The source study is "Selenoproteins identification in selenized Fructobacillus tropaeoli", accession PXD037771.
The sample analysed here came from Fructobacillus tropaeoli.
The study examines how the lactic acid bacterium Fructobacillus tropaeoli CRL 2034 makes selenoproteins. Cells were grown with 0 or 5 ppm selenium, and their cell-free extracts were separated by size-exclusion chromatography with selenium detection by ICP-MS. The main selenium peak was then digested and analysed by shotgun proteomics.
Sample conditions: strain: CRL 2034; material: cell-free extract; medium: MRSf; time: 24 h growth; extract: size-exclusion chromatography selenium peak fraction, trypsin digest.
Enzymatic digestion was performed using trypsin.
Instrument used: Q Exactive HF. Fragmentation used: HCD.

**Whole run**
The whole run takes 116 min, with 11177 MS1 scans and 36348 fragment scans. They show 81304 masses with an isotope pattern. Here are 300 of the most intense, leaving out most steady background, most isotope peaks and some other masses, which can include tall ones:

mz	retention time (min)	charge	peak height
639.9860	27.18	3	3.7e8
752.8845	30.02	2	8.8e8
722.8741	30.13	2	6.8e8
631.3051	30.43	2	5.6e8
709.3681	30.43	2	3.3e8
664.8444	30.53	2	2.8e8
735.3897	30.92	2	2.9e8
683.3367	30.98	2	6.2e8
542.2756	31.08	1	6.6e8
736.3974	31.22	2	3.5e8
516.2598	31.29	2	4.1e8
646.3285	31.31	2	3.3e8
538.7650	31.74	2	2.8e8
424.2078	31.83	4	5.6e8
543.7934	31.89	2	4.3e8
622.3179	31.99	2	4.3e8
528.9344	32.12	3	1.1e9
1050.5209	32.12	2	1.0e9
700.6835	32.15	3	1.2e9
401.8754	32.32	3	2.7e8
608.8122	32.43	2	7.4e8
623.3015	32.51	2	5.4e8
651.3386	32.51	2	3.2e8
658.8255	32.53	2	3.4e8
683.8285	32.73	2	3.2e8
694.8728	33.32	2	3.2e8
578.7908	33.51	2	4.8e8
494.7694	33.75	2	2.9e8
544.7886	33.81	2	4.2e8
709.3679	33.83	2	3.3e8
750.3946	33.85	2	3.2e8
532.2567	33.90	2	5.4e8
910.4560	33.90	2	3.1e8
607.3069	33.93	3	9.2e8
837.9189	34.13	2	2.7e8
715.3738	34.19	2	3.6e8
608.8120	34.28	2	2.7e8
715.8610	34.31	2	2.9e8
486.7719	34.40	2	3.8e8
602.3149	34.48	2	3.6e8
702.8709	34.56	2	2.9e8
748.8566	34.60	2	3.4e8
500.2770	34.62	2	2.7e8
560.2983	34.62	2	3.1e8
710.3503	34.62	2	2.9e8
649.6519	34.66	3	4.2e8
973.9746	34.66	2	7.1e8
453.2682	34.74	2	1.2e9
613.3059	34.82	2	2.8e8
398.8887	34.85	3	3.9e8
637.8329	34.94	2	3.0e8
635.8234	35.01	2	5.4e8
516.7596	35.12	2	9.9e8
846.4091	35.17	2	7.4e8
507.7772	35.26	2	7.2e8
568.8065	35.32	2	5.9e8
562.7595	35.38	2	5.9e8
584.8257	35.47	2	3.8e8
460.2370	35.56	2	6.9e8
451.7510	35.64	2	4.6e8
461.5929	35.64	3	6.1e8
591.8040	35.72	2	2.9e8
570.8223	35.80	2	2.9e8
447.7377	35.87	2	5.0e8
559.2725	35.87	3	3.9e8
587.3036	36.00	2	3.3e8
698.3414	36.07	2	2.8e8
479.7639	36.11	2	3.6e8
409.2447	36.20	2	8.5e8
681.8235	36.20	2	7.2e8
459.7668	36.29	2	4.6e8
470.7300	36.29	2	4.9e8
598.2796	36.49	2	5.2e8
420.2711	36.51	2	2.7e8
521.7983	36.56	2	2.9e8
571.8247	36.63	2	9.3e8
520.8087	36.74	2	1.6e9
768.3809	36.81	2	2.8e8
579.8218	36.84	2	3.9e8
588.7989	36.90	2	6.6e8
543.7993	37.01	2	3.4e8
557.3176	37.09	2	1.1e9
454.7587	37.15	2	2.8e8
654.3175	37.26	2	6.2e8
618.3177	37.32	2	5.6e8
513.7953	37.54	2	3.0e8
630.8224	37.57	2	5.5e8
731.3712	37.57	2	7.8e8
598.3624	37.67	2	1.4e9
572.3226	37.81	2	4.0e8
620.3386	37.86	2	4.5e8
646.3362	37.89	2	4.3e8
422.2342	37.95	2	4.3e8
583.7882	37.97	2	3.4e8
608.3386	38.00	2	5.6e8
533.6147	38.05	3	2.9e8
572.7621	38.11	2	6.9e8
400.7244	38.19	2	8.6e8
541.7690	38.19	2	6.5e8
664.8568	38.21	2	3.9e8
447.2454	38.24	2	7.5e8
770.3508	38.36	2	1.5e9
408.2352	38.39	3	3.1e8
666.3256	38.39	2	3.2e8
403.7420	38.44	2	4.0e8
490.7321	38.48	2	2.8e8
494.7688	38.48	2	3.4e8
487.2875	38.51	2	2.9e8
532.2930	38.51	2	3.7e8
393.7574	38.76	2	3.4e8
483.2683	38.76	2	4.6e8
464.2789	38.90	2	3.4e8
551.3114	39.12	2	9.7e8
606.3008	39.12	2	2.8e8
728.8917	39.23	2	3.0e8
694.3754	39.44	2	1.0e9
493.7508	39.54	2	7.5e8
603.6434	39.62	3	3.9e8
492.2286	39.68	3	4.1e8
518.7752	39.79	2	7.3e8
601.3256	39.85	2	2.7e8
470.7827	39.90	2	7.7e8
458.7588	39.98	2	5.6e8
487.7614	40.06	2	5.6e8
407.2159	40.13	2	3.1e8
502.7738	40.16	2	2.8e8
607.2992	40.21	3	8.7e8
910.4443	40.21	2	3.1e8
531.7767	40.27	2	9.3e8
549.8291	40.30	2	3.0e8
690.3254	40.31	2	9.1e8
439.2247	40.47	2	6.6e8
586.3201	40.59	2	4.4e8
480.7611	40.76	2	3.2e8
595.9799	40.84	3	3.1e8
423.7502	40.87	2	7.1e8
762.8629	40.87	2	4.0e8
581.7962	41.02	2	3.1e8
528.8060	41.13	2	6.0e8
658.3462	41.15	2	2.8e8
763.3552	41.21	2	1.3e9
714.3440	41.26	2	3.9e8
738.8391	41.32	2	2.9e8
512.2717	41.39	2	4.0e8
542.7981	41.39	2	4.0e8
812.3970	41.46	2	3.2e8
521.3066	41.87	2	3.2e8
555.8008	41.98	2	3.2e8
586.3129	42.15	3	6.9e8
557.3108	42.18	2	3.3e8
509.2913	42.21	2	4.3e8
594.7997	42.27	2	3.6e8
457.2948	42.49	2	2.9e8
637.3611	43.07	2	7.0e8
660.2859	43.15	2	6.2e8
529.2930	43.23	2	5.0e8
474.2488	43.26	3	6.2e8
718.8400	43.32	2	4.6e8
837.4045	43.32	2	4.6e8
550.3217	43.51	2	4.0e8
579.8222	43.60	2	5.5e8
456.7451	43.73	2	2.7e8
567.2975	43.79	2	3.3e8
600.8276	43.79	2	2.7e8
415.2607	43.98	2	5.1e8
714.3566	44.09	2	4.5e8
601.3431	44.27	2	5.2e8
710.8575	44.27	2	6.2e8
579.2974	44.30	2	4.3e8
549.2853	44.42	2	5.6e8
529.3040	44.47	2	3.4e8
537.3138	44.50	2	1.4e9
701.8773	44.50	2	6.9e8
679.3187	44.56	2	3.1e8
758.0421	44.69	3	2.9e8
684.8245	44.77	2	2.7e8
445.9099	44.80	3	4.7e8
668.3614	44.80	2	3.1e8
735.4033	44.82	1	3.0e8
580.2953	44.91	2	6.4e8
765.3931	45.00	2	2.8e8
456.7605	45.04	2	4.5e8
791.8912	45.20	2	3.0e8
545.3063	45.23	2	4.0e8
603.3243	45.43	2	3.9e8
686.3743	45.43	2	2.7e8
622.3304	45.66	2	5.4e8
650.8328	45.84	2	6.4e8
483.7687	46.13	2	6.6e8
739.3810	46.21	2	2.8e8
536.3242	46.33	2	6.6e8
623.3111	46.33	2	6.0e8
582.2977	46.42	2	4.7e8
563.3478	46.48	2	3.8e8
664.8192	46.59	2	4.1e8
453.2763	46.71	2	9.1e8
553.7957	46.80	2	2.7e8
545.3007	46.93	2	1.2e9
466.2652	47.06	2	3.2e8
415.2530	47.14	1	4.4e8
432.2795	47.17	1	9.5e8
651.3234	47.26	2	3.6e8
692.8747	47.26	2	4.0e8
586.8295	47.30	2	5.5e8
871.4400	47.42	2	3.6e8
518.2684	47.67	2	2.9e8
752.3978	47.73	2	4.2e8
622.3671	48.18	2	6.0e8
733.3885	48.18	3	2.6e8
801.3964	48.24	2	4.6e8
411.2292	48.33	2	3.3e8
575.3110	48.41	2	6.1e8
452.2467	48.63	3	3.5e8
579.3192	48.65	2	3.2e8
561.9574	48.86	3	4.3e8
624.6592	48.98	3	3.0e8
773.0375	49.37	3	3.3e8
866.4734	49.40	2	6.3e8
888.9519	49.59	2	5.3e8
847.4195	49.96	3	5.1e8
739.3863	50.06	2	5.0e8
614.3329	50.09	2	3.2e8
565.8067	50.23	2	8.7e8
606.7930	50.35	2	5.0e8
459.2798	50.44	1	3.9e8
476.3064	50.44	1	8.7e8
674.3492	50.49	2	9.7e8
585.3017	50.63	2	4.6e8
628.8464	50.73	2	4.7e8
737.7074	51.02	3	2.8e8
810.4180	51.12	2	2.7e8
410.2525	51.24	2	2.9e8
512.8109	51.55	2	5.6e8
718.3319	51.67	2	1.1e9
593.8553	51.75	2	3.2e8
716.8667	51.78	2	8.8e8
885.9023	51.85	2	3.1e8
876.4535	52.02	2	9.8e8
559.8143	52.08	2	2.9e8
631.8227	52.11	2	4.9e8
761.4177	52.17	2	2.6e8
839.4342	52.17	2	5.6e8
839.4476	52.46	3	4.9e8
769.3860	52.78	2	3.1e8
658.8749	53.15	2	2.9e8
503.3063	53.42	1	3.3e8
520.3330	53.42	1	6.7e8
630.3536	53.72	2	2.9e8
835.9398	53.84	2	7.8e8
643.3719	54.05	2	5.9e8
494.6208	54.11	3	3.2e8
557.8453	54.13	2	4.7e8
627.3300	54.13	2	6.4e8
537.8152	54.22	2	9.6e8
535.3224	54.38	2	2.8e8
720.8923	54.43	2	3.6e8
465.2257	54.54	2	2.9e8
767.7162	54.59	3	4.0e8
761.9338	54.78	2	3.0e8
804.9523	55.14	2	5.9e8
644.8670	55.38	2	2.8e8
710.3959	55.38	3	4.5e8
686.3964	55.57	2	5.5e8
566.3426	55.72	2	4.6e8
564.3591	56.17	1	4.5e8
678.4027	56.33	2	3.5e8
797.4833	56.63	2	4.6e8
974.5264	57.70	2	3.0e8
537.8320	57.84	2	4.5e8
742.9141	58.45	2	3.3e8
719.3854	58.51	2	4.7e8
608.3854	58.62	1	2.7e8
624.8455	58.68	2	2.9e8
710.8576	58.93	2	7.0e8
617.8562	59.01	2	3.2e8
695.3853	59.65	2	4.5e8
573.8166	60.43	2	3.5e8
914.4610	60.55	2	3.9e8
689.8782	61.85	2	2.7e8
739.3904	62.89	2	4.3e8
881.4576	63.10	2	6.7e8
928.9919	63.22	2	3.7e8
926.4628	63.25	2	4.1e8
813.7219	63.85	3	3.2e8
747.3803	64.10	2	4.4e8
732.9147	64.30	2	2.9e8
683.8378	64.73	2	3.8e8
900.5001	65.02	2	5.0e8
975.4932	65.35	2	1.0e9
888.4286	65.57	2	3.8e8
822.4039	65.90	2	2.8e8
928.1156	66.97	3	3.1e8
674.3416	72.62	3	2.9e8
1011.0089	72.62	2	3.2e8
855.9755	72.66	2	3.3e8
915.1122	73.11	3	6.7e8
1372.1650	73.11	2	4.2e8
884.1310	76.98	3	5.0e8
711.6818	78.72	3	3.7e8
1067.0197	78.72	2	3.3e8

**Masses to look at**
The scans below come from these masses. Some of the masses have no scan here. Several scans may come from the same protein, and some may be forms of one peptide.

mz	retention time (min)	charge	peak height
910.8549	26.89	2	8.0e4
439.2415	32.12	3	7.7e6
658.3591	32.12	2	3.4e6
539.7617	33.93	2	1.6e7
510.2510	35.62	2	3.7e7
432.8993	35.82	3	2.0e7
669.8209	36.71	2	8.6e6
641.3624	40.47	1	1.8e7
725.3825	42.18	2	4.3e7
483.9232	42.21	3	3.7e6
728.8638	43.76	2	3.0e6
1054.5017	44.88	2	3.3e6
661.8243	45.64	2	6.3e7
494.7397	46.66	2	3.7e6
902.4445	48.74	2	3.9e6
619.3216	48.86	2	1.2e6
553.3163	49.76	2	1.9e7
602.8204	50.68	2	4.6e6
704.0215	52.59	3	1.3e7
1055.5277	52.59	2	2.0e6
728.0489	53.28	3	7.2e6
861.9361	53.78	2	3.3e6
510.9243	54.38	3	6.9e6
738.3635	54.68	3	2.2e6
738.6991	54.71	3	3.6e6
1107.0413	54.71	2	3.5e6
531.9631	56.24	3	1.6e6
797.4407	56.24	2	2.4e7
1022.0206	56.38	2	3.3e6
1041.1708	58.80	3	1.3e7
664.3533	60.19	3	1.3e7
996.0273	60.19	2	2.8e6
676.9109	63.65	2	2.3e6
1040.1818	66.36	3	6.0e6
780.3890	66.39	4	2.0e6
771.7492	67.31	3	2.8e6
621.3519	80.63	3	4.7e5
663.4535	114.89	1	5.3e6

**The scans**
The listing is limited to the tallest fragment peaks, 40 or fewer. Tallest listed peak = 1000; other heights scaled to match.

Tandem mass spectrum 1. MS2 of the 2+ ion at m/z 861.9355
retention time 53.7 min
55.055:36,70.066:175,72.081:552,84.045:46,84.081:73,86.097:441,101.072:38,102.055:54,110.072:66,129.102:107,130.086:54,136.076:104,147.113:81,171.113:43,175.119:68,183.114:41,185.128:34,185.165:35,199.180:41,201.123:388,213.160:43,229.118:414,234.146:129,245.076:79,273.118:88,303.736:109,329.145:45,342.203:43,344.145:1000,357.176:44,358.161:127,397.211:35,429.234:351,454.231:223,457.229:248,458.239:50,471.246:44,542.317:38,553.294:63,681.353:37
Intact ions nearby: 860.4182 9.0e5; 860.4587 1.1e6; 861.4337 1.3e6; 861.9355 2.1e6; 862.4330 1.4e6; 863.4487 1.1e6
Candidate: VEDIIGEGLDQVGYSK via the M+1 peak
P(correct): 99%
Fragment ions:
V immonium	72.08
E-H2O immonium	84.05
K-NH3 immonium	84.08
L/I immonium	86.10
Q immonium	101.07
E immonium	102.06
y1-H2O	129.10
y1-NH3	130.09
Y immonium	136.08
y1	147.11
internal IG	171.11
a2	201.12
b2	229.12
y2	234.15
internal ED	245.08
internal DII	342.20
b3	344.15
internal LDQ	357.18
internal EDI	358.16
y3	397.21
a4	429.23
y4	454.23
b4	457.23
internal EDII	471.25
y5	553.29
y6	681.35

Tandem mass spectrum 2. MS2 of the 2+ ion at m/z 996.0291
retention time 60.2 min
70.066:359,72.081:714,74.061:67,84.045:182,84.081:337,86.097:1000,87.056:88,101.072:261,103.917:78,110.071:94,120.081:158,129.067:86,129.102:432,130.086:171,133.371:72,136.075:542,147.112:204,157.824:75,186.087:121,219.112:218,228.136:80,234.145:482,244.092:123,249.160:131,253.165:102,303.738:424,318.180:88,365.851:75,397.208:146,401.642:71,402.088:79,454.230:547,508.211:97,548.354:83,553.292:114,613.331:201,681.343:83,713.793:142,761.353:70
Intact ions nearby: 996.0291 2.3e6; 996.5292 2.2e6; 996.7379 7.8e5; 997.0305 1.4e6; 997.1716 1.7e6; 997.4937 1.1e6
Candidate: LRVEDIIGEGLDQVGYSK
P(correct): 90%
Fragment ions:
V immonium	72.08
E-H2O immonium	84.05
K-NH3 immonium	84.08
L/I immonium	86.10
Q immonium	101.07
y1-H2O	129.10
y1-NH3	130.09
Y immonium	136.08
y1	147.11
internal QV	228.14
y2	234.15
internal DQ	244.09
b2-NH3	253.17
y3	397.21
y4	454.23
y5	553.29
b5	613.33

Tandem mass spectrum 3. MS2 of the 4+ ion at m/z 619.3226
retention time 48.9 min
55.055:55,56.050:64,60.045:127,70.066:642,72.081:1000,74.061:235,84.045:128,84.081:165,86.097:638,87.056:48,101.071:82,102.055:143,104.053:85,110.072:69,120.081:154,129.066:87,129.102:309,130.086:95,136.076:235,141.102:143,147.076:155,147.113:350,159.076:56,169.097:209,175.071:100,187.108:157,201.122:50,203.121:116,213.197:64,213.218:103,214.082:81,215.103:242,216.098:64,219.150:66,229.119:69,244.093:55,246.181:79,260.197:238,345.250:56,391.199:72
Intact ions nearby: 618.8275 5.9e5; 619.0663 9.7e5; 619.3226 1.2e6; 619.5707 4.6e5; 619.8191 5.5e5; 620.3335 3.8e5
Candidate: unidentified

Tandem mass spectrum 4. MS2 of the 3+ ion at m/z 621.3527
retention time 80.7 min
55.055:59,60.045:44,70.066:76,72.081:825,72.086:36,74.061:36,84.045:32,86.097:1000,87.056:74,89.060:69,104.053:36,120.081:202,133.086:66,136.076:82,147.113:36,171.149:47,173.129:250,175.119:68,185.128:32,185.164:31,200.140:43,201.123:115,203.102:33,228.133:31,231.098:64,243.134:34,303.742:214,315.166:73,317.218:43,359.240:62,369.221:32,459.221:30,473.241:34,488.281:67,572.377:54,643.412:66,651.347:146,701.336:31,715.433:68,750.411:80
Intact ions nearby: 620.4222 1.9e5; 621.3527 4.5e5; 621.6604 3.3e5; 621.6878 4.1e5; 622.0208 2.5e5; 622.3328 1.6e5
Candidate: SLNLSNTVAIVVYEALR
P(correct): 90%
Fragment ions:
a1	60.05
V immonium	72.08
T immonium	74.06
E-H2O immonium	84.05
L/I immonium	86.10
N immonium	87.06
Y immonium	136.08
a2	173.13
y1	175.12
internal AI	185.13
internal LN-CO	200.14
b2	201.12
internal LN	228.13
b3	315.17
y3	359.24
y4	488.28
y5	651.35
y6	750.41
Further peaks fit a co-eluting peptide: TEIEEVFSGDIAAAIGLK, charge 3, m/z 621.66; its peaks: y1 147.11, b2 231.10, y3 317.22, y6 572.38, y7 643.41, b6 701.34

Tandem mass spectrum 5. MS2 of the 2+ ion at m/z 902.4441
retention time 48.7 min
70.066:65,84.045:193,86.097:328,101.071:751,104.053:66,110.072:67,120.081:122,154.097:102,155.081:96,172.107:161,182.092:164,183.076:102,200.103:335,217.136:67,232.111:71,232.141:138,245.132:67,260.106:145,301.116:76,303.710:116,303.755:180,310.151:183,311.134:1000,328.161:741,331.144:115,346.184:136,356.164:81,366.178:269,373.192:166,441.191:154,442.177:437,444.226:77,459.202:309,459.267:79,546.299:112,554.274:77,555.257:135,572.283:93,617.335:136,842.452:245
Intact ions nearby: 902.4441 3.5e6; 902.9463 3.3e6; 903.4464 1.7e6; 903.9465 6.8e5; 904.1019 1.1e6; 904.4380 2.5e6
Candidate: QAQMIFQDPQASLNGR
P(correct): 99%
Fragment ions:
P immonium	70.07
Q-NH3 immonium	84.05
L/I immonium	86.10
a1	101.07
M immonium	104.05
F immonium	120.08
a2	172.11
b2-H2O	182.09
b2-NH3	183.08
b2	200.10
internal MI-CO	217.14
internal QM-CO	232.11
y2	232.14
internal MI	245.13
internal QM	260.11
b3-H2O	310.15
b3-NH3	311.13
b3	328.16
internal AQM	331.14
y3	346.18
internal QMI	373.19
b4-H2O	441.19
b4-NH3	442.18
internal AQMI	444.23
b4	459.20
y4	459.27
y5	546.30
b5-H2O	554.27
b5-NH3	555.26
b5	572.28
y6	617.34
y8	842.45

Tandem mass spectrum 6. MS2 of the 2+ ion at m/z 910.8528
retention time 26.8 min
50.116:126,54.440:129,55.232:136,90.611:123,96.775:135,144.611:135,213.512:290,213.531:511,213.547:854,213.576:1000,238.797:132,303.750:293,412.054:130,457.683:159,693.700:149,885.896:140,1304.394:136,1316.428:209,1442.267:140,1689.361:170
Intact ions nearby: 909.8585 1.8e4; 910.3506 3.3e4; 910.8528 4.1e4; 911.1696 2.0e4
Candidate: none found

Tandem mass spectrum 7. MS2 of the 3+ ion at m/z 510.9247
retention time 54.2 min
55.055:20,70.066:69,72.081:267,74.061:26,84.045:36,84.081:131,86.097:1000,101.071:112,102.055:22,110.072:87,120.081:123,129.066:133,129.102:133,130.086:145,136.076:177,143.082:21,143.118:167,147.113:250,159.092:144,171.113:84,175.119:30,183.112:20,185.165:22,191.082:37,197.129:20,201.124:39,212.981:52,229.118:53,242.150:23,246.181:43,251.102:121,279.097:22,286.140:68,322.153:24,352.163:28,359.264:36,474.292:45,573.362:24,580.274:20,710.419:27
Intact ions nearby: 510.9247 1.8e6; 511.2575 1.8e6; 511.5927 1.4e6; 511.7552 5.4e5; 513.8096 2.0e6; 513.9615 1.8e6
Candidate: AGLDYWDHVDLVK
P(correct): 99%
Fragment ions:
V immonium	72.08
y1^2	74.06
K-NH3 immonium	84.08
L/I immonium	86.10
a2	101.07
H immonium	110.07
b2	129.07
y1-H2O	129.10
y1-NH3	130.09
Y immonium	136.08
internal GL-CO	143.12
y1	147.11
W immonium	159.09
internal GL	171.11
internal LD-CO	201.12
internal LD	229.12
b3	242.15
y2	246.18
internal DY-CO	251.10
internal DY	279.10
internal GLD	286.14
internal DHV	352.16
y3	359.26
y4	474.29
y5	573.36
y6	710.42

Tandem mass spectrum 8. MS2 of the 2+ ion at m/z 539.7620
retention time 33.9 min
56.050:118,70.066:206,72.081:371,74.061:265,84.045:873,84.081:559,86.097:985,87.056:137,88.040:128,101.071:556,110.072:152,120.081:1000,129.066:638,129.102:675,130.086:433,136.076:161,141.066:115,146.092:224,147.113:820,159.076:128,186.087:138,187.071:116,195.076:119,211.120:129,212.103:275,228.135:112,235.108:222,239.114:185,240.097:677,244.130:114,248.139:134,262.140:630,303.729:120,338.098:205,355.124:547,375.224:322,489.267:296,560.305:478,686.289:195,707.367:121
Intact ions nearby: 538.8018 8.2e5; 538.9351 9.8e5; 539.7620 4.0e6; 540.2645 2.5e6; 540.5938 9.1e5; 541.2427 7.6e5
Candidate: QQDFANLDK
P(correct): 99%
Fragment ions:
Q-NH3 immonium	84.05
K-NH3 immonium	84.08
L/I immonium	86.10
N immonium	87.06
D immonium	88.04
a1	101.07
F immonium	120.08
y1-H2O	129.10
y1-NH3	130.09
y1	147.11
internal AN	186.09
internal NL	228.14
b2-H2O	239.11
b2-NH3	240.10
y2-H2O	244.13
y2	262.14
b3-NH3	355.12
y3	375.22
y4	489.27
y5	560.31
b6-H2O	686.29
y6	707.37

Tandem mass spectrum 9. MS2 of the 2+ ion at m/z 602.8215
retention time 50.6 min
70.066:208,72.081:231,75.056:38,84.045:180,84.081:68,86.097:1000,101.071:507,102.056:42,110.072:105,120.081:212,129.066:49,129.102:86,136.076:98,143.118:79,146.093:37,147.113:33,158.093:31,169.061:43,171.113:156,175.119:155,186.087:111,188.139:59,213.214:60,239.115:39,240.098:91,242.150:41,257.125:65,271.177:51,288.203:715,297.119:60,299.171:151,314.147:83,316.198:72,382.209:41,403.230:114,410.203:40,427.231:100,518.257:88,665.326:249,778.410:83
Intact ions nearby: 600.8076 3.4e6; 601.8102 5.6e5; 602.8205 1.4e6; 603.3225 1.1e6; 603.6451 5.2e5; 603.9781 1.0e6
Candidate: LGQQIFDDIR
P(correct): 99%
Fragment ions:
Q-NH3 immonium	84.05
L/I immonium	86.10
Q immonium	101.07
F immonium	120.08
a2	143.12
y1-NH3	158.09
b2	171.11
y1	175.12
internal GQ	186.09
internal QI	242.15
internal QQ	257.13
a3	271.18
y2	288.20
b3	299.17
internal GQQ	314.15
y3	403.23
b4-NH3	410.20
b4	427.23
y4	518.26
y5	665.33
y6	778.41

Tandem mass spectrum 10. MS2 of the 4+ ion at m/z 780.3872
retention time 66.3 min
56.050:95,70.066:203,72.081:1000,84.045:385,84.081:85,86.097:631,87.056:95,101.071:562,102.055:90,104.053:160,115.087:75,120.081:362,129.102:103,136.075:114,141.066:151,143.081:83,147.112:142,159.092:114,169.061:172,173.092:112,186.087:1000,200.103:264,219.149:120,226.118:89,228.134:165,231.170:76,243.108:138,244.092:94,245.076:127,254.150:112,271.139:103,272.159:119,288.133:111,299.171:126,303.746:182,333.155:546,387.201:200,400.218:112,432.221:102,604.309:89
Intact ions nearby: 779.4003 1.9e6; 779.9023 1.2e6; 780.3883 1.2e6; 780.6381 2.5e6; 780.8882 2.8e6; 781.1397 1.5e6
Candidate: ANFVTAVQAAQSADEMNQALADFHTNLIK
P(correct): 60%
Fragment ions:
V immonium	72.08
E-H2O immonium	84.05
K-NH3 immonium	84.08
L/I immonium	86.10
N immonium	87.06
Q immonium	101.07
E immonium	102.06
M immonium	104.05
internal AA-CO	115.09
F immonium	120.08
y1-H2O	129.10
internal AA	143.08
y1	147.11
b2-NH3	169.06
internal TA	173.09
b2	186.09
internal QA	200.10
internal VQ	228.13
internal NQ	243.11
internal DE	245.08
internal VTA-H2O	254.15
internal QAA	271.14
internal VTA	272.16
internal AVQ	299.17
b3	333.16
internal TAVQ	400.22
b4	432.22
b6	604.31

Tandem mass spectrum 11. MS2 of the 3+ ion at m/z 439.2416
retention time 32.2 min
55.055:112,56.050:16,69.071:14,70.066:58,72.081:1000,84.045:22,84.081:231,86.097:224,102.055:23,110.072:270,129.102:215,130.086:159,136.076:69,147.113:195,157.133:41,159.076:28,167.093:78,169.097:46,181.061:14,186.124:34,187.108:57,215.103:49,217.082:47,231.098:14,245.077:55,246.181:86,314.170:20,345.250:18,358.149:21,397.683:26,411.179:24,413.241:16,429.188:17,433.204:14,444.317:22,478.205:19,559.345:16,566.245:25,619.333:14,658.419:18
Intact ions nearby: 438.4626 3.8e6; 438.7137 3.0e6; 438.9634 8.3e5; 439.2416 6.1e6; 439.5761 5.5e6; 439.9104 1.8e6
Candidate: VDEEGKVDVVVK
P(correct): 99%
Fragment ions:
V immonium	72.08
E-H2O immonium	84.05
K-NH3 immonium	84.08
E immonium	102.06
y1-H2O	129.10
y1-NH3	130.09
y1	147.11
internal GK	186.12
a2	187.11
b2	215.10
internal DE-CO	217.08
internal DE	245.08
y2	246.18
internal VDV	314.17
y3	345.25
internal VDVV	413.24
y4	444.32
y5	559.35
y6	658.42

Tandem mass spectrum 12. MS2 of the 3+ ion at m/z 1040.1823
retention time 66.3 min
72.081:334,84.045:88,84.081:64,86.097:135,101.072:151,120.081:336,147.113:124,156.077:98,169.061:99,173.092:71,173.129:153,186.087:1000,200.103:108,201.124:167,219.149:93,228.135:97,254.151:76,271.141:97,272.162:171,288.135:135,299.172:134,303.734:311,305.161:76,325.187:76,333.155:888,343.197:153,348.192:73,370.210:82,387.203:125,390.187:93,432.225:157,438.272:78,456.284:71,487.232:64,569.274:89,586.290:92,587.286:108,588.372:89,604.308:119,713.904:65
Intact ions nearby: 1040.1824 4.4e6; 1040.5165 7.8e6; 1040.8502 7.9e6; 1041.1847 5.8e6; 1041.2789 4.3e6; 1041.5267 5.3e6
Candidate: ANFVTAVQAAQSADEMNQALADFHTNLIK
P(correct): 60%
Fragment ions:
V immonium	72.08
E-H2O immonium	84.05
K-NH3 immonium	84.08
L/I immonium	86.10
Q immonium	101.07
F immonium	120.08
y1	147.11
b2-NH3	169.06
internal TA	173.09
internal VT-CO	173.13
b2	186.09
internal QA	200.10
internal VT	201.12
internal VQ	228.14
internal VTA-H2O	254.15
internal QAA	271.14
internal VTA	272.16
internal AVQ	299.17
a3	305.16
b3	333.16
internal FVT	348.19
internal AVQA	370.21
b4	432.23
b6-NH3	587.29
y5	588.37
b6	604.31

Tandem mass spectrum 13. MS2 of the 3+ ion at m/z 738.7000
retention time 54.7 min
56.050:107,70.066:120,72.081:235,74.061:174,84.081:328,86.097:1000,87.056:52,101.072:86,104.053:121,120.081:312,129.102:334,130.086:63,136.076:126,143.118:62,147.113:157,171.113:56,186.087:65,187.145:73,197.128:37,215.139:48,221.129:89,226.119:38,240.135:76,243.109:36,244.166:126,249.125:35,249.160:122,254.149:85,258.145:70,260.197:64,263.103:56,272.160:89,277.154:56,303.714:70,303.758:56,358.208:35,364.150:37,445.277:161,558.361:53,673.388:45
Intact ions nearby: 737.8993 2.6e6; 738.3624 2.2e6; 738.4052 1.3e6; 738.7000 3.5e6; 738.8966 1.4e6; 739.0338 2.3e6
Candidate: LYNQDSGTITFDGQDLGQLK via the M+1 peak
P(correct): 85%
Fragment ions:
y1^2	74.06
K-NH3 immonium	84.08
L/I immonium	86.10
N immonium	87.06
Q immonium	101.07
F immonium	120.08
y1-H2O	129.10
y1-NH3	130.09
Y immonium	136.08
internal LG-CO	143.12
y1	147.11
internal LG	171.11
internal GQ	186.09
internal TI-CO	187.15
internal TI-H2O	197.13
internal TI	215.14
internal TF-CO	221.13
internal NQ	243.11
internal TF	249.13
a2	249.16
internal GTI-H2O	254.15
y2	260.20
internal FD	263.10
internal GTI	272.16
b2	277.15
internal TFD	364.15
y4	445.28
y5	558.36
y6	673.39

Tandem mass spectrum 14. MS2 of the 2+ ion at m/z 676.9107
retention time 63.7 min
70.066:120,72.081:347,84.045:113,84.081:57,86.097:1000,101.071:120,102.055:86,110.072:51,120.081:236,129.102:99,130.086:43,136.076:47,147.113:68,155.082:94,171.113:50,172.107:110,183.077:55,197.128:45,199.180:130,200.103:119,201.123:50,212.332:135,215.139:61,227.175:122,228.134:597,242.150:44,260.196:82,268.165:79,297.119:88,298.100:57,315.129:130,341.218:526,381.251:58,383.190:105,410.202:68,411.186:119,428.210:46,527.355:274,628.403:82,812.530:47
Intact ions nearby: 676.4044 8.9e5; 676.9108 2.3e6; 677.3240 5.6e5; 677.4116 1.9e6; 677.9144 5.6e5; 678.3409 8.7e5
Candidate: QADLLALTPGILK
P(correct): 99%
Fragment ions:
P immonium	70.07
Q-NH3 immonium	84.05
K-NH3 immonium	84.08
L/I immonium	86.10
a1	101.07
y1-H2O	129.10
y1-NH3	130.09
y1	147.11
internal PG	155.08
internal GI	171.11
a2	172.11
b2-NH3	183.08
internal LT-H2O	197.13
internal LL-CO	199.18
b2	200.10
internal LT	215.14
internal LL	227.18
y2	260.20
internal PGI	268.17
b3-H2O	297.12
b3-NH3	298.10
b3	315.13
internal PGIL	381.25
b4-H2O	410.20
b4-NH3	411.19
b4	428.21
y5	527.36
y6	628.40
y8	812.53

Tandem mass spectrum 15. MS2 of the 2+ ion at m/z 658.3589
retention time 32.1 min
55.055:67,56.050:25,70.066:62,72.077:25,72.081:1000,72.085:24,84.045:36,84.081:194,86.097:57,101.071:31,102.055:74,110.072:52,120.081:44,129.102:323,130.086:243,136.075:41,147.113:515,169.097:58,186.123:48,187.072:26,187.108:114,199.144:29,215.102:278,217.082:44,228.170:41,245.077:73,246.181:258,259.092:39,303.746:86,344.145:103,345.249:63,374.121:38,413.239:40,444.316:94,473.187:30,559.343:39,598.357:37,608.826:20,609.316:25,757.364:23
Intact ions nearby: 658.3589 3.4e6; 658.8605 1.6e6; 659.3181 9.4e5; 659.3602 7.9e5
The same neutral mass as scan 11, in a different charge state and at about the same time. Shared peaks include that scan's b2, y1, y2, y3, y4 and y5.
Candidate: VDEEGKVDVVVK
P(correct): 99%
Fragment ions:
V immonium	72.08
E-H2O immonium	84.05
K-NH3 immonium	84.08
E immonium	102.06
y1-H2O	129.10
y1-NH3	130.09
y1	147.11
internal GK	186.12
internal EG	187.07
a2	187.11
internal VV	199.14
b2	215.10
internal DE-CO	217.08
y2-H2O	228.17
internal DE	245.08
y2	246.18
internal EE	259.09
b3	344.15
y3	345.25
internal DEE	374.12
internal VDVV	413.24
y4	444.32
b4	473.19
y5	559.34
y11^2	608.83
b7	757.36

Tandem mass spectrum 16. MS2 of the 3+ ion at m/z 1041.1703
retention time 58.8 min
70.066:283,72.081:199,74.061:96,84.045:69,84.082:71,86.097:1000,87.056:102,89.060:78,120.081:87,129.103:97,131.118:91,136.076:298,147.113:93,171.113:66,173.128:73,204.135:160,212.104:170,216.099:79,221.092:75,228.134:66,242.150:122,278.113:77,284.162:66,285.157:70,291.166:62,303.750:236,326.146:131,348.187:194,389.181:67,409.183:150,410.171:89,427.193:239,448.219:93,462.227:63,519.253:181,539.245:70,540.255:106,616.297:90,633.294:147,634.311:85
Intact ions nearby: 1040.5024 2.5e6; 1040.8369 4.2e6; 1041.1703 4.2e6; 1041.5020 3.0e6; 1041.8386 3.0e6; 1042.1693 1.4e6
Candidate: SNATKAIDEISFDIYEGETFGLVGESGSGK
P(correct): 60%
Fragment ions:
V immonium	72.08
y1^2	74.06
E-H2O immonium	84.05
K-NH3 immonium	84.08
L/I immonium	86.10
N immonium	87.06
F immonium	120.08
y1-H2O	129.10
Y immonium	136.08
y1	147.11
internal GL	171.11
y2	204.14
y3	291.17
y4	348.19
y13^2	634.31

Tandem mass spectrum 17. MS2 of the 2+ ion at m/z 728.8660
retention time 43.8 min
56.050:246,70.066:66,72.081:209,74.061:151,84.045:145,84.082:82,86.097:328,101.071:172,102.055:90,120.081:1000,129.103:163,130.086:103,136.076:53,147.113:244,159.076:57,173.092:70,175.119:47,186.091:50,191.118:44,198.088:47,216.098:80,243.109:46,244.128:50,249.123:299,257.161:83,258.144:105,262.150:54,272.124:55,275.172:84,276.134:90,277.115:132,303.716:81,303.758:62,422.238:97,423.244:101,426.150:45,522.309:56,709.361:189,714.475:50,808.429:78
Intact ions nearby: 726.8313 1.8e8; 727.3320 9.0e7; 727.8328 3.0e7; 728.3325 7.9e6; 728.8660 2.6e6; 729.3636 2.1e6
Candidate: GTTNQFVGSGFVSR
P(correct): 90%
Fragment ions:
V immonium	72.08
T immonium	74.06
Q-NH3 immonium	84.05
Q immonium	101.07
F immonium	120.08
b2	159.08
y1	175.12
internal VGS	244.13
y2	262.15
y7	709.36
y8	808.43

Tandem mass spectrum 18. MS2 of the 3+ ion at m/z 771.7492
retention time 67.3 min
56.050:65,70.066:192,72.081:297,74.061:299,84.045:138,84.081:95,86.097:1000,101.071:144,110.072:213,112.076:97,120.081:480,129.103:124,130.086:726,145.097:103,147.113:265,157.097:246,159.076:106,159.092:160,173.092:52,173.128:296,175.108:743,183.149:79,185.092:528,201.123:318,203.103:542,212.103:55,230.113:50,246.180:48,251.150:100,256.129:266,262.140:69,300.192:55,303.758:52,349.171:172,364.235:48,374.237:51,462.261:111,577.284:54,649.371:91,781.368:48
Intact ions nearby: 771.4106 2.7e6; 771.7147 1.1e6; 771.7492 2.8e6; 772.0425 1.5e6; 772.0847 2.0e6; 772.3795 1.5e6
Candidate: TTAGTNAVLHLIEPLGFDISDK via the M+1 peak
P(correct): 75%
Fragment ions:
P immonium	70.07
V immonium	72.08
y1^2	74.06
E-H2O immonium	84.05
K-NH3 immonium	84.08
L/I immonium	86.10
H immonium	110.07
F immonium	120.08
y1-H2O	129.10
y1-NH3	130.09
internal TA-CO	145.10
y1	147.11
internal GT	159.08
internal TA	173.09
internal IS-CO	173.13
a2	175.11
b2-H2O	185.09
internal IS	201.12
b2	203.10
internal TAG-H2O	212.10
internal TAG	230.11
internal LH	251.15
b3-H2O	256.13
y2	262.14
y3	349.17
internal LHL	364.24
y4	462.26
y5	577.28
y7	781.37

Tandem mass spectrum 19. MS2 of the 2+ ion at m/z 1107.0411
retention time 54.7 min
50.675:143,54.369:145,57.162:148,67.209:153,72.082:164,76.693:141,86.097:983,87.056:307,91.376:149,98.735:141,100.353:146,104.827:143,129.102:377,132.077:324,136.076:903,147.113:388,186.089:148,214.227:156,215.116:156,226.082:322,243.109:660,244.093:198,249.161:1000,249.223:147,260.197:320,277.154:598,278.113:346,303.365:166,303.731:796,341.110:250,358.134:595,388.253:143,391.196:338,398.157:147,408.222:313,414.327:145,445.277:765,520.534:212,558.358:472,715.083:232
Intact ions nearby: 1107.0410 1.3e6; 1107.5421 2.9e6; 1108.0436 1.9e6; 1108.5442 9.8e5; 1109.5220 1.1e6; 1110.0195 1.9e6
Candidate: LYNQDSGTITFDGQDLGQLK
P(correct): 90%
Fragment ions:
L/I immonium	86.10
N immonium	87.06
y1-H2O	129.10
Y immonium	136.08
y1	147.11
internal NQ	243.11
internal QD	244.09
a2	249.16
y2	260.20
b2	277.15
internal YN	278.11
internal NQD	358.13
y3	388.25
b3	391.20
y4	445.28
y5	558.36

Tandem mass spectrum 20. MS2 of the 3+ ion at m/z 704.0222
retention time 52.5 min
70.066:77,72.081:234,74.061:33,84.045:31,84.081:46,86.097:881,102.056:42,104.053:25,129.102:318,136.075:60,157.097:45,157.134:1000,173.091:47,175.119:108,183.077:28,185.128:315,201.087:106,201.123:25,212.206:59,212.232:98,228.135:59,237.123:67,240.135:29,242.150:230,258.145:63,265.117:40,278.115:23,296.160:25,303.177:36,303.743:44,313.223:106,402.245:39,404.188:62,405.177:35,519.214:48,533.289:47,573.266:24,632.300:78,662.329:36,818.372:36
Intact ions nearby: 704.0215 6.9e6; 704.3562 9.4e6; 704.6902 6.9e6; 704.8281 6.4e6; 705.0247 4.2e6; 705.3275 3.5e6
Candidate: AIGVTYTGIKDEAEEMVQR
P(correct): 90%
Fragment ions:
V immonium	72.08
T immonium	74.06
E-H2O immonium	84.05
K-NH3 immonium	84.08
L/I immonium	86.10
E immonium	102.06
M immonium	104.05
internal GV-CO	129.10
Y immonium	136.08
internal GV	157.10
a2	157.13
internal EA-CO	173.09
y1	175.12
internal EA-H2O	183.08
b2	185.13
internal EA	201.09
internal VT	201.12
internal VQ	228.14
internal TY-CO	237.12
internal GVT-H2O	240.14
b3	242.15
internal GVT	258.15
internal TY	265.12
y2	303.18
y3	402.25
y4	533.29
y5	662.33

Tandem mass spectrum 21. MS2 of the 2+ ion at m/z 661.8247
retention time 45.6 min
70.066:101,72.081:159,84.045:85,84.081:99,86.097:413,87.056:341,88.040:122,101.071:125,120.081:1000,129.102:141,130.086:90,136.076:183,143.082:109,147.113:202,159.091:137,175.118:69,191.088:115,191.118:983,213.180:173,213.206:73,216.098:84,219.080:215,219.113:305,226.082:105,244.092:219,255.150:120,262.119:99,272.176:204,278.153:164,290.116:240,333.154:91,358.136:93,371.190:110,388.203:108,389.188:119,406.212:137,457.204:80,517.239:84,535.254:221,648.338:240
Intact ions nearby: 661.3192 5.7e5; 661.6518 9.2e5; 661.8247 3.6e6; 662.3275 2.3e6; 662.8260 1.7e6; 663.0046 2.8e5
Candidate: AFNENVIEQMK
P(correct): 99%
Fragment ions:
V immonium	72.08
E-H2O immonium	84.05
K-NH3 immonium	84.08
L/I immonium	86.10
N immonium	87.06
Q immonium	101.07
F immonium	120.08
y1-H2O	129.10
y1-NH3	130.09
y1	147.11
a2	191.12
internal NE-CO	216.10
b2	219.11
internal NE-H2O	226.08
internal NE	244.09
internal FN	262.12
y2	278.15
b3	333.15
internal NEN	358.14
internal IEQ	371.19
y3-H2O	388.20
y3-NH3	389.19
y3	406.21
internal NENV	457.20
y4-H2O	517.24
y4	535.25
y5	648.34

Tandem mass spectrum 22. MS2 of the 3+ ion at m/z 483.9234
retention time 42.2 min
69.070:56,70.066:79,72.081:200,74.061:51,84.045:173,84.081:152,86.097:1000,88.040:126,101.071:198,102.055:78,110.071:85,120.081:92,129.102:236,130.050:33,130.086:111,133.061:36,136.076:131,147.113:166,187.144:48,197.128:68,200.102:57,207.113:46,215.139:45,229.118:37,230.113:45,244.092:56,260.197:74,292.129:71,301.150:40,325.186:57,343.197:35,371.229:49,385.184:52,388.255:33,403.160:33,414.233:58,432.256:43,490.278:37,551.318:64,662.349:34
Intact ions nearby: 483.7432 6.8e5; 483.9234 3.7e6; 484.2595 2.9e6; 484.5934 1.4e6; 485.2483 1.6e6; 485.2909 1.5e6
Candidate: LTQAEIDQYQIK
P(correct): 99%
Fragment ions:
y1^2	74.06
E-H2O immonium	84.05
K-NH3 immonium	84.08
L/I immonium	86.10
D immonium	88.04
Q immonium	101.07
E immonium	102.06
y1-H2O	129.10
y1-NH3	130.09
Y immonium	136.08
y1	147.11
a2	187.14
b2-H2O	197.13
internal QA	200.10
b2	215.14
internal ID	229.12
internal TQ	230.11
internal DQ	244.09
y2	260.20
internal QY	292.13
internal TQA	301.15
b3-H2O	325.19
b3	343.20
y3-NH3	371.23
y3	388.26
b4	414.23
y4	551.32
y5-NH3	662.35

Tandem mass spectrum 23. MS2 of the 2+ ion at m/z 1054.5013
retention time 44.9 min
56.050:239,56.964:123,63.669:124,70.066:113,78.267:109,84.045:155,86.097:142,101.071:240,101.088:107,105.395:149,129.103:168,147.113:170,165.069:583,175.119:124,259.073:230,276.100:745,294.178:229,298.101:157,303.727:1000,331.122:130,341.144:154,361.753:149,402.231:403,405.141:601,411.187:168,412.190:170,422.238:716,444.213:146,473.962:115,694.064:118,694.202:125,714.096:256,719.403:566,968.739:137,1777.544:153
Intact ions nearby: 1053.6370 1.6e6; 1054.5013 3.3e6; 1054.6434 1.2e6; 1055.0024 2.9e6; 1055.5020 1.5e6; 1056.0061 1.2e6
Candidate: M(ox)QESDQLPQTSQPSIGAFK
P(correct): 90%
Fragment ions:
P immonium	70.07
E-H2O immonium	84.05
L/I immonium	86.10
Q immonium	101.07
y1-H2O	129.10
y1	147.11
b2-NH3	259.07
b2	276.10
y2	294.18
internal SDQ	331.12
b3-CH4SO	341.14
b3	405.14
y4	422.24
y7	719.40

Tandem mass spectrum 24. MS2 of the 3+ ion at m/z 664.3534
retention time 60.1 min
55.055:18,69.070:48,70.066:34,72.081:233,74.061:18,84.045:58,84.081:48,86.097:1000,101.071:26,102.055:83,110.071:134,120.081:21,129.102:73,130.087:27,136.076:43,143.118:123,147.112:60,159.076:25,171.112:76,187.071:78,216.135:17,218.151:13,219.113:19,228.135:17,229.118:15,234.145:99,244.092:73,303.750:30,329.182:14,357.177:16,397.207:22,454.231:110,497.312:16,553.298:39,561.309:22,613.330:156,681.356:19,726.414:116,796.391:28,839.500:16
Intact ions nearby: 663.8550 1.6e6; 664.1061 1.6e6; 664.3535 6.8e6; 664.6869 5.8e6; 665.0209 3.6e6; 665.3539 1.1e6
The same neutral mass as scan 2, at another charge and at about the same time. Shared peaks include scan 2's b5, y1, y2, y3, y4 and y5.
Candidate: LRVEDIIGEGLDQVGYSK
P(correct): 99%
Fragment ions:
V immonium	72.08
y1^2	74.06
E-H2O immonium	84.05
K-NH3 immonium	84.08
L/I immonium	86.10
Q immonium	101.07
E immonium	102.06
y1-H2O	129.10
y1-NH3	130.09
Y immonium	136.08
internal IG-CO	143.12
y1	147.11
internal GE-CO	159.08
internal IG	171.11
internal GE	187.07
y2-H2O	216.14
internal QV	228.14
internal VE	229.12
y2	234.15
internal DQ	244.09
internal LDQ	357.18
y3	397.21
y4	454.23
y5	553.30
b5	613.33
y6	681.36
b6	726.41
y7	796.39
b7	839.50

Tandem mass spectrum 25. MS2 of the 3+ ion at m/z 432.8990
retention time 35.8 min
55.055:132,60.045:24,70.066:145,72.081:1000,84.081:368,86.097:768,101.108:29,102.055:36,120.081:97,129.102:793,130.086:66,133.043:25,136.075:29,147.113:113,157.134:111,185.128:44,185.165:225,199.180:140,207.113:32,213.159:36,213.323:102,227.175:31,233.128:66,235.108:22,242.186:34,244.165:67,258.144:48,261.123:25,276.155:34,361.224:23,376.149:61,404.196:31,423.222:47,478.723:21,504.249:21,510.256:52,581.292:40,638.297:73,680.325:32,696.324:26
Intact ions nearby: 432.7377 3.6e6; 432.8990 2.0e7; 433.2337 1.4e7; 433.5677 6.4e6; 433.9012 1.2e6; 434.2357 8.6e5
Candidate: VIKPYDASFEK
P(correct): 99%
Fragment ions:
S immonium	60.05
P immonium	70.07
V immonium	72.08
K-NH3 immonium	84.08
L/I immonium	86.10
K immonium	101.11
E immonium	102.06
F immonium	120.08
y1-H2O	129.10
y1-NH3	130.09
Y immonium	136.08
y1	147.11
a2	185.17
internal SF-CO	207.11
b2	213.16
internal PY-CO	233.13
internal SF	235.11
internal IK	242.19
y2-H2O	258.14
internal PY	261.12
y2	276.16
internal PYD	376.15
y3	423.22
y8^2	478.72
internal KPYD	504.25
y4	510.26
y5	581.29
y6	696.32

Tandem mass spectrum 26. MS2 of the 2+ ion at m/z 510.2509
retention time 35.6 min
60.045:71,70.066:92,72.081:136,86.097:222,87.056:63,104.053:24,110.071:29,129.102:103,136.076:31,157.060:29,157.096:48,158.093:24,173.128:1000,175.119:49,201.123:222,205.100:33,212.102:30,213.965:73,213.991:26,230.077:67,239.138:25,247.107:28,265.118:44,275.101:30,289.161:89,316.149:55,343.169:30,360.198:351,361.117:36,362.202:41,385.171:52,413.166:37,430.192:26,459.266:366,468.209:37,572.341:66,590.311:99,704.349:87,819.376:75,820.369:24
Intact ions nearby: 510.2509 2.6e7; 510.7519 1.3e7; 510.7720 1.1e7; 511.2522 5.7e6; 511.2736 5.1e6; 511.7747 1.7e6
Candidate: SLDNMVAGGR
P(correct): 99%
Fragment ions:
a1	60.05
V immonium	72.08
L/I immonium	86.10
N immonium	87.06
M immonium	104.05
y1-NH3	158.09
a2	173.13
y1	175.12
b2	201.12
internal DN	230.08
y3	289.16
b3	316.15
y4-NH3	343.17
y4	360.20
internal DNM	361.12
b4-NH3	413.17
b4	430.19
y5	459.27
y6	590.31
y7	704.35
y8	819.38

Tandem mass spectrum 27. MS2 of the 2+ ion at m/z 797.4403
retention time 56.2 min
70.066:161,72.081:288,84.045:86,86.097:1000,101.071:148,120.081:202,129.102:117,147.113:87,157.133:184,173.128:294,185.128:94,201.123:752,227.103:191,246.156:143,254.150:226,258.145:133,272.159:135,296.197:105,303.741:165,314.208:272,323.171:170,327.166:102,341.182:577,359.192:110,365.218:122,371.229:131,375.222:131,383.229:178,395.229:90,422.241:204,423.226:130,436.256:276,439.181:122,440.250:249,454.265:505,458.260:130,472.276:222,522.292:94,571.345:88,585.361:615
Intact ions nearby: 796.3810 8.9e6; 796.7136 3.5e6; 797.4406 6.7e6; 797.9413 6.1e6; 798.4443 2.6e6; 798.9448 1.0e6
Candidate: SLLSAVPEPDPIVEK
P(correct): 99%
Fragment ions:
P immonium	70.07
V immonium	72.08
E-H2O immonium	84.05
L/I immonium	86.10
y1-H2O	129.10
y1	147.11
a2	173.13
b2	201.12
internal PE	227.10
internal LSA-H2O	254.15
y2-H2O	258.15
internal LSA	272.16
b3-H2O	296.20
b3	314.21
internal LSAV	371.23
y3	375.22
b4-H2O	383.23
internal VPEP	423.23
internal PEPD	439.18
b5-H2O	454.27
b5	472.28
internal PDPIV	522.29
b6	571.35
y5	585.36

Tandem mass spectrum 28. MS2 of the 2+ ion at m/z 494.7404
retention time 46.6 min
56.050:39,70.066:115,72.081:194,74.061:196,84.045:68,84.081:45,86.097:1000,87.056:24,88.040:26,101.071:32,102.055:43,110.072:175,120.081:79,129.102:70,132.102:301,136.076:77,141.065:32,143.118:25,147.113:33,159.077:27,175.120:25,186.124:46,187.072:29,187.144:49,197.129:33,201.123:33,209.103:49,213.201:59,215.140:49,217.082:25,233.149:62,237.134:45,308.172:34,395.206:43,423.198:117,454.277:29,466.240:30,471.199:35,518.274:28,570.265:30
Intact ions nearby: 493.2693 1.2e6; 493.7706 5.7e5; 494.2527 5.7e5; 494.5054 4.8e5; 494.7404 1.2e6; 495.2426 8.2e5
Candidate: ADVHAFDTL
P(correct): 95%
Fragment ions:
V immonium	72.08
T immonium	74.06
L/I immonium	86.10
D immonium	88.04
H immonium	110.07
F immonium	120.08
y1	132.10
a2	159.08
b2	187.07
internal HA	209.10
y2-H2O	215.14
internal DT	217.08
y2	233.15
internal VH	237.13
internal VHA	308.17
a4	395.21
b4	423.20
internal HAFD	471.20

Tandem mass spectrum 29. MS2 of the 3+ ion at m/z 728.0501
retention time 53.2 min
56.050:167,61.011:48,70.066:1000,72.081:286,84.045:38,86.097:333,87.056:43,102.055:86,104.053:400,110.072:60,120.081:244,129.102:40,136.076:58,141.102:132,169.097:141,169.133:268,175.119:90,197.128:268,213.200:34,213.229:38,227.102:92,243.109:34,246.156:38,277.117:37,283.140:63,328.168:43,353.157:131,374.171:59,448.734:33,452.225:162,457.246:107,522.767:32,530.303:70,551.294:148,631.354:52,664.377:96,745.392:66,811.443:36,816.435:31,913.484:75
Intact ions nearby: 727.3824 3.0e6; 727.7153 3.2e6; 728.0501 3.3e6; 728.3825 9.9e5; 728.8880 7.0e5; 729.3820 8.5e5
Candidate: TNHVVLFEPVMPANTGNIAR via the M+2 peak
P(correct): 99%
Fragment ions:
P immonium	70.07
V immonium	72.08
E-H2O immonium	84.05
L/I immonium	86.10
N immonium	87.06
E immonium	102.06
M immonium	104.05
H immonium	110.07
F immonium	120.08
internal PA-CO	141.10
internal PA	169.10
internal PV-CO	169.13
y1	175.12
internal PV	197.13
internal EP	227.10
y2	246.16
internal FE	277.12
internal PAN	283.14
internal PVM	328.17
b3	353.16
internal FEP	374.17
y9-NH3^2	448.73
b4	452.23
y9^2	457.25
y10^2	522.77
y5	530.30
b5	551.29
y6	631.35
b6	664.38
y7	745.39
b7	811.44
y8	816.44
y9	913.48

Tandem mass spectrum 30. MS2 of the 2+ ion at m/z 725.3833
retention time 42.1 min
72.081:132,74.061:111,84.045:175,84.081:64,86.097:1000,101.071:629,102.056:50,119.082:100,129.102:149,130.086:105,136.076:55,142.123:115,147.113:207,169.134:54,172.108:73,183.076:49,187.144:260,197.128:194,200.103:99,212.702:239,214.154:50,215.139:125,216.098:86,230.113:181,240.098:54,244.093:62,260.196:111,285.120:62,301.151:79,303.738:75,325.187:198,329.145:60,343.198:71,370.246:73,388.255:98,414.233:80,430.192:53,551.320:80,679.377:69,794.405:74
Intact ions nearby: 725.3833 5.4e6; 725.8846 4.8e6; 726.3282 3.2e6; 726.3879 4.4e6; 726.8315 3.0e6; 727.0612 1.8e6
The same neutral mass as scan 22, at another charge and at about the same time. The peaks in common include scan 22's b2, b3, b4, y1, y2, y3 and y4.
Candidate: LTQAEIDQYQIK
P(correct): 99%
Fragment ions:
T immonium	74.06
E-H2O immonium	84.05
K-NH3 immonium	84.08
L/I immonium	86.10
Q immonium	101.07
E immonium	102.06
y1-H2O	129.10
y1-NH3	130.09
Y immonium	136.08
y1	147.11
internal QA-CO	172.11
a2	187.14
b2-H2O	197.13
internal QA	200.10
b2	215.14
internal DQ-CO	216.10
internal TQ	230.11
internal DQ	244.09
y2	260.20
internal TQA	301.15
b3-H2O	325.19
internal QAE	329.15
b3	343.20
y3-H2O	370.25
y3	388.26
b4	414.23
internal TQAE	430.19
y4	551.32
y5	679.38
y6	794.41

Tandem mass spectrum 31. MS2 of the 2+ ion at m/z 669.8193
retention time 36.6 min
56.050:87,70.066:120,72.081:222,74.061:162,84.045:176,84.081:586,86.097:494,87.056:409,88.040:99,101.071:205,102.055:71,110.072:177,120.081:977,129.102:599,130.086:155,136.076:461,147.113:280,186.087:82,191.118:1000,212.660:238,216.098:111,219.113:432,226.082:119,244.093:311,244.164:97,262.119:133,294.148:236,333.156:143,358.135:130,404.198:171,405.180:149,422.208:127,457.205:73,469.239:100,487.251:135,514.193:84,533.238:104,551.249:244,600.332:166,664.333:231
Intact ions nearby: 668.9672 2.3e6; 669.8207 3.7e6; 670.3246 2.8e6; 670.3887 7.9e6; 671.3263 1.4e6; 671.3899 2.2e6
Compared with scan 21, the neutral mass is about 15.99 Da heavier. Recurring here: scan 21's b2, b3 and y1. Shifted by that mass: scan 21's y2 to 294.15, y3 to 422.21, y4 to 551.25, y5 to 664.33.
Candidate: AFNENVIEQM(ox)K
P(correct): 99%
Fragment ions:
V immonium	72.08
E-H2O immonium	84.05
K-NH3 immonium	84.08
L/I immonium	86.10
N immonium	87.06
Q immonium	101.07
E immonium	102.06
F immonium	120.08
y1-H2O	129.10
y1-NH3	130.09
y1	147.11
a2	191.12
internal NE-CO	216.10
b2	219.11
internal NE-H2O	226.08
internal NE	244.09
internal FN	262.12
y2	294.15
b3	333.16
internal NEN	358.14
y3-H2O	404.20
y3-NH3	405.18
y3	422.21
internal NENV	457.21
y4-CH4SO	487.25
y4-H2O	533.24
y4	551.25
y5-CH4SO	600.33
y5	664.33

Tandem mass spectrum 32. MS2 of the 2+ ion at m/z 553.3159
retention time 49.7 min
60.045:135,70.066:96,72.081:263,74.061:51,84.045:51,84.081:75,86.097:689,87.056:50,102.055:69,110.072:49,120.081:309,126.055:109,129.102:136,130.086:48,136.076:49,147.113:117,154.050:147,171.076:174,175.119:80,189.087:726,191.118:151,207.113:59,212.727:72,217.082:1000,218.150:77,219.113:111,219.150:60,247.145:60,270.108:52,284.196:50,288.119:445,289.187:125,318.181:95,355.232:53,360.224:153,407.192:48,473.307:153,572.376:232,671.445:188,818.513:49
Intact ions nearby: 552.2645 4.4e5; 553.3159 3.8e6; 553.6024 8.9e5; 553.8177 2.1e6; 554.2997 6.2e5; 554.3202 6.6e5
Candidate: SEAFVVLAAAK
P(correct): 99%
Fragment ions:
a1	60.05
V immonium	72.08
E-H2O immonium	84.05
K-NH3 immonium	84.08
L/I immonium	86.10
E immonium	102.06
F immonium	120.08
y1-H2O	129.10
y1-NH3	130.09
y1	147.11
a2	189.09
internal AF-CO	191.12
b2	217.08
y2	218.15
internal AF	219.11
internal FV-CO	219.15
internal FV	247.15
b3-H2O	270.11
internal VLA	284.20
b3	288.12
y3	289.19
internal AFV	318.18
internal VLAA	355.23
y4	360.22
y5	473.31
y6	572.38
y7	671.45
y8	818.51

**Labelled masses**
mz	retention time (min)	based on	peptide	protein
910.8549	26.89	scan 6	unknown	-
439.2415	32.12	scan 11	VDEEGKVDVVVK	DegV family protein (A0ABM9MSU8)
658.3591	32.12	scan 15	VDEEGKVDVVVK	DegV family protein (A0ABM9MSU8)
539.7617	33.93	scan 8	QQDFANLDK	Putative tRNA (cytidine(34)-2'-O)-methyltransferase (A0A3F3HDC2)
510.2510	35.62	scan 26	SLDNMVAGGR	DegV family protein (A0ABM9MSU8)
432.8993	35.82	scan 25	VIKPYDASFEK	ATPase component (AppF) (A0A3F3H2E9)
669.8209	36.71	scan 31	AFNENVIEQM(ox)K	DegV family protein (A0ABM9MSU8)
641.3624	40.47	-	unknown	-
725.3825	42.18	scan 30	LTQAEIDQYQIK	DegV family protein (A0ABM9MSU8)
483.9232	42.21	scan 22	LTQAEIDQYQIK	DegV family protein (A0ABM9MSU8)
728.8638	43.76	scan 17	GTTNQFVGSGFVSR	Putative hemin transport system permease protein HrtB (A0A3F3HD38)
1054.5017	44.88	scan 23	M(ox)QESDQLPQTSQPSIGAFK	DegV family protein (A0ABM9MSU8)
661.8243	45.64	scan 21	AFNENVIEQMK	DegV family protein (A0ABM9MSU8)
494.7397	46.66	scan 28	ADVHAFDTL	DegV family protein (A0ABM9MSU8)
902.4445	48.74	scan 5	QAQMIFQDPQASLNGR	ATPase component (AppF) (A0A3F3H2E9)
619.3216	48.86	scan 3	unknown	-
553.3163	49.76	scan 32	SEAFVVLAAAK	DegV family protein (A0ABM9MSU8)
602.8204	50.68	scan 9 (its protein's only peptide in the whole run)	LGQQIFDDIR	7,8-dihydroneopterin aldolase (A0ABN9YV84) (rests on one peptide)
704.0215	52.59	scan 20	AIGVTYTGIKDEAEEMVQR	DegV family protein (A0ABM9MSU8)
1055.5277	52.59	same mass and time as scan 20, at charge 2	AIGVTYTGIKDEAEEMVQR	DegV family protein (A0ABM9MSU8)
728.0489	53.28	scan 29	TNHVVLFEPVMPANTGNIAR via the M+2 peak	Putative tRNA (cytidine(34)-2'-O)-methyltransferase (A0A3F3HDC2)
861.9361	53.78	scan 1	VEDIIGEGLDQVGYSK via the M+1 peak	ATPase component (AppF) (A0A3F3H2E9)
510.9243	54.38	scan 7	AGLDYWDHVDLVK	Putative tRNA (cytidine(34)-2'-O)-methyltransferase (A0A3F3HDC2)
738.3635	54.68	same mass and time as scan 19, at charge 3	LYNQDSGTITFDGQDLGQLK	ATPase component (AppF) (A0A3F3H2E9)
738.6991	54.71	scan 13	LYNQDSGTITFDGQDLGQLK via the M+1 peak	ATPase component (AppF) (A0A3F3H2E9)
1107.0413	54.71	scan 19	LYNQDSGTITFDGQDLGQLK	ATPase component (AppF) (A0A3F3H2E9)
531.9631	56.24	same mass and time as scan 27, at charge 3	SLLSAVPEPDPIVEK	ATPase component (AppF) (A0A3F3H2E9)
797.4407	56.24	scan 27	SLLSAVPEPDPIVEK	ATPase component (AppF) (A0A3F3H2E9)
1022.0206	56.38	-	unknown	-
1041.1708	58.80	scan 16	SNATKAIDEISFDIYEGETFGLVGESGSGK (uncertain)	ATPase component (AppF) (A0A3F3H2E9), if the peptide is right
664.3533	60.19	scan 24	LRVEDIIGEGLDQVGYSK	ATPase component (AppF) (A0A3F3H2E9)
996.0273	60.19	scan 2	LRVEDIIGEGLDQVGYSK	ATPase component (AppF) (A0A3F3H2E9)
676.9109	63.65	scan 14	QADLLALTPGILK	Putative hemin transport system permease protein HrtB (A0A3F3HD38)
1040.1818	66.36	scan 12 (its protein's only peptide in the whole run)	ANFVTAVQAAQSADEMNQALADFHTNLIK (uncertain)	Cell surface protein (A0A3F3H751), if the peptide is right (rests on one peptide)
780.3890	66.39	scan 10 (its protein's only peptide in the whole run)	ANFVTAVQAAQSADEMNQALADFHTNLIK (uncertain)	Cell surface protein (A0A3F3H751), if the peptide is right (rests on one peptide)
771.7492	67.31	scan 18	TTAGTNAVLHLIEPLGFDISDK via the M+1 peak (uncertain)	Putative tRNA (cytidine(34)-2'-O)-methyltransferase (A0A3F3HDC2), if the peptide is right
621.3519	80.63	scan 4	SLNLSNTVAIVVYEALR	Putative tRNA (cytidine(34)-2'-O)-methyltransferase (A0A3F3HDC2)
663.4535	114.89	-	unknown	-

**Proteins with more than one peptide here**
- Scans 1, 2, 5, 13, 19, 24, 25 and 27: 6 peptides of ATPase component (AppF) (FTRO_0080140, A0A3F3H2E9). These scans cover residues 63-82, 92-125, 253-267 and 270-280 of its 311 residues. Scan 16 may belong here too.
- Scans 4, 7, 8 and 29: 4 peptides of Putative tRNA (cytidine(34)-2'-O)-methyltransferase (FTRO_0021700, A0A3F3HDC2). These scans cover residues 2-21, 48-60 and 135-160 of its 170 residues. Scan 18 may belong here too.
- Scans 11, 15, 20, 21, 22, 23, 26, 28, 30, 31 and 32: 8 peptides of DegV family protein (R53137_KAKDMLNK_00652, A0ABM9MSU8). These scans cover residues 14-25, 53-71, 111-119, 124-134, 164-173, 193-204, 213-223 and 230-248 of its 283 residues.
- Scans 14 and 17: 2 peptides of Putative hemin transport system permease protein HrtB (FTRO_0100240, A0A3F3HD38). These scans cover residues 82-94 and 186-199 of its 350 residues.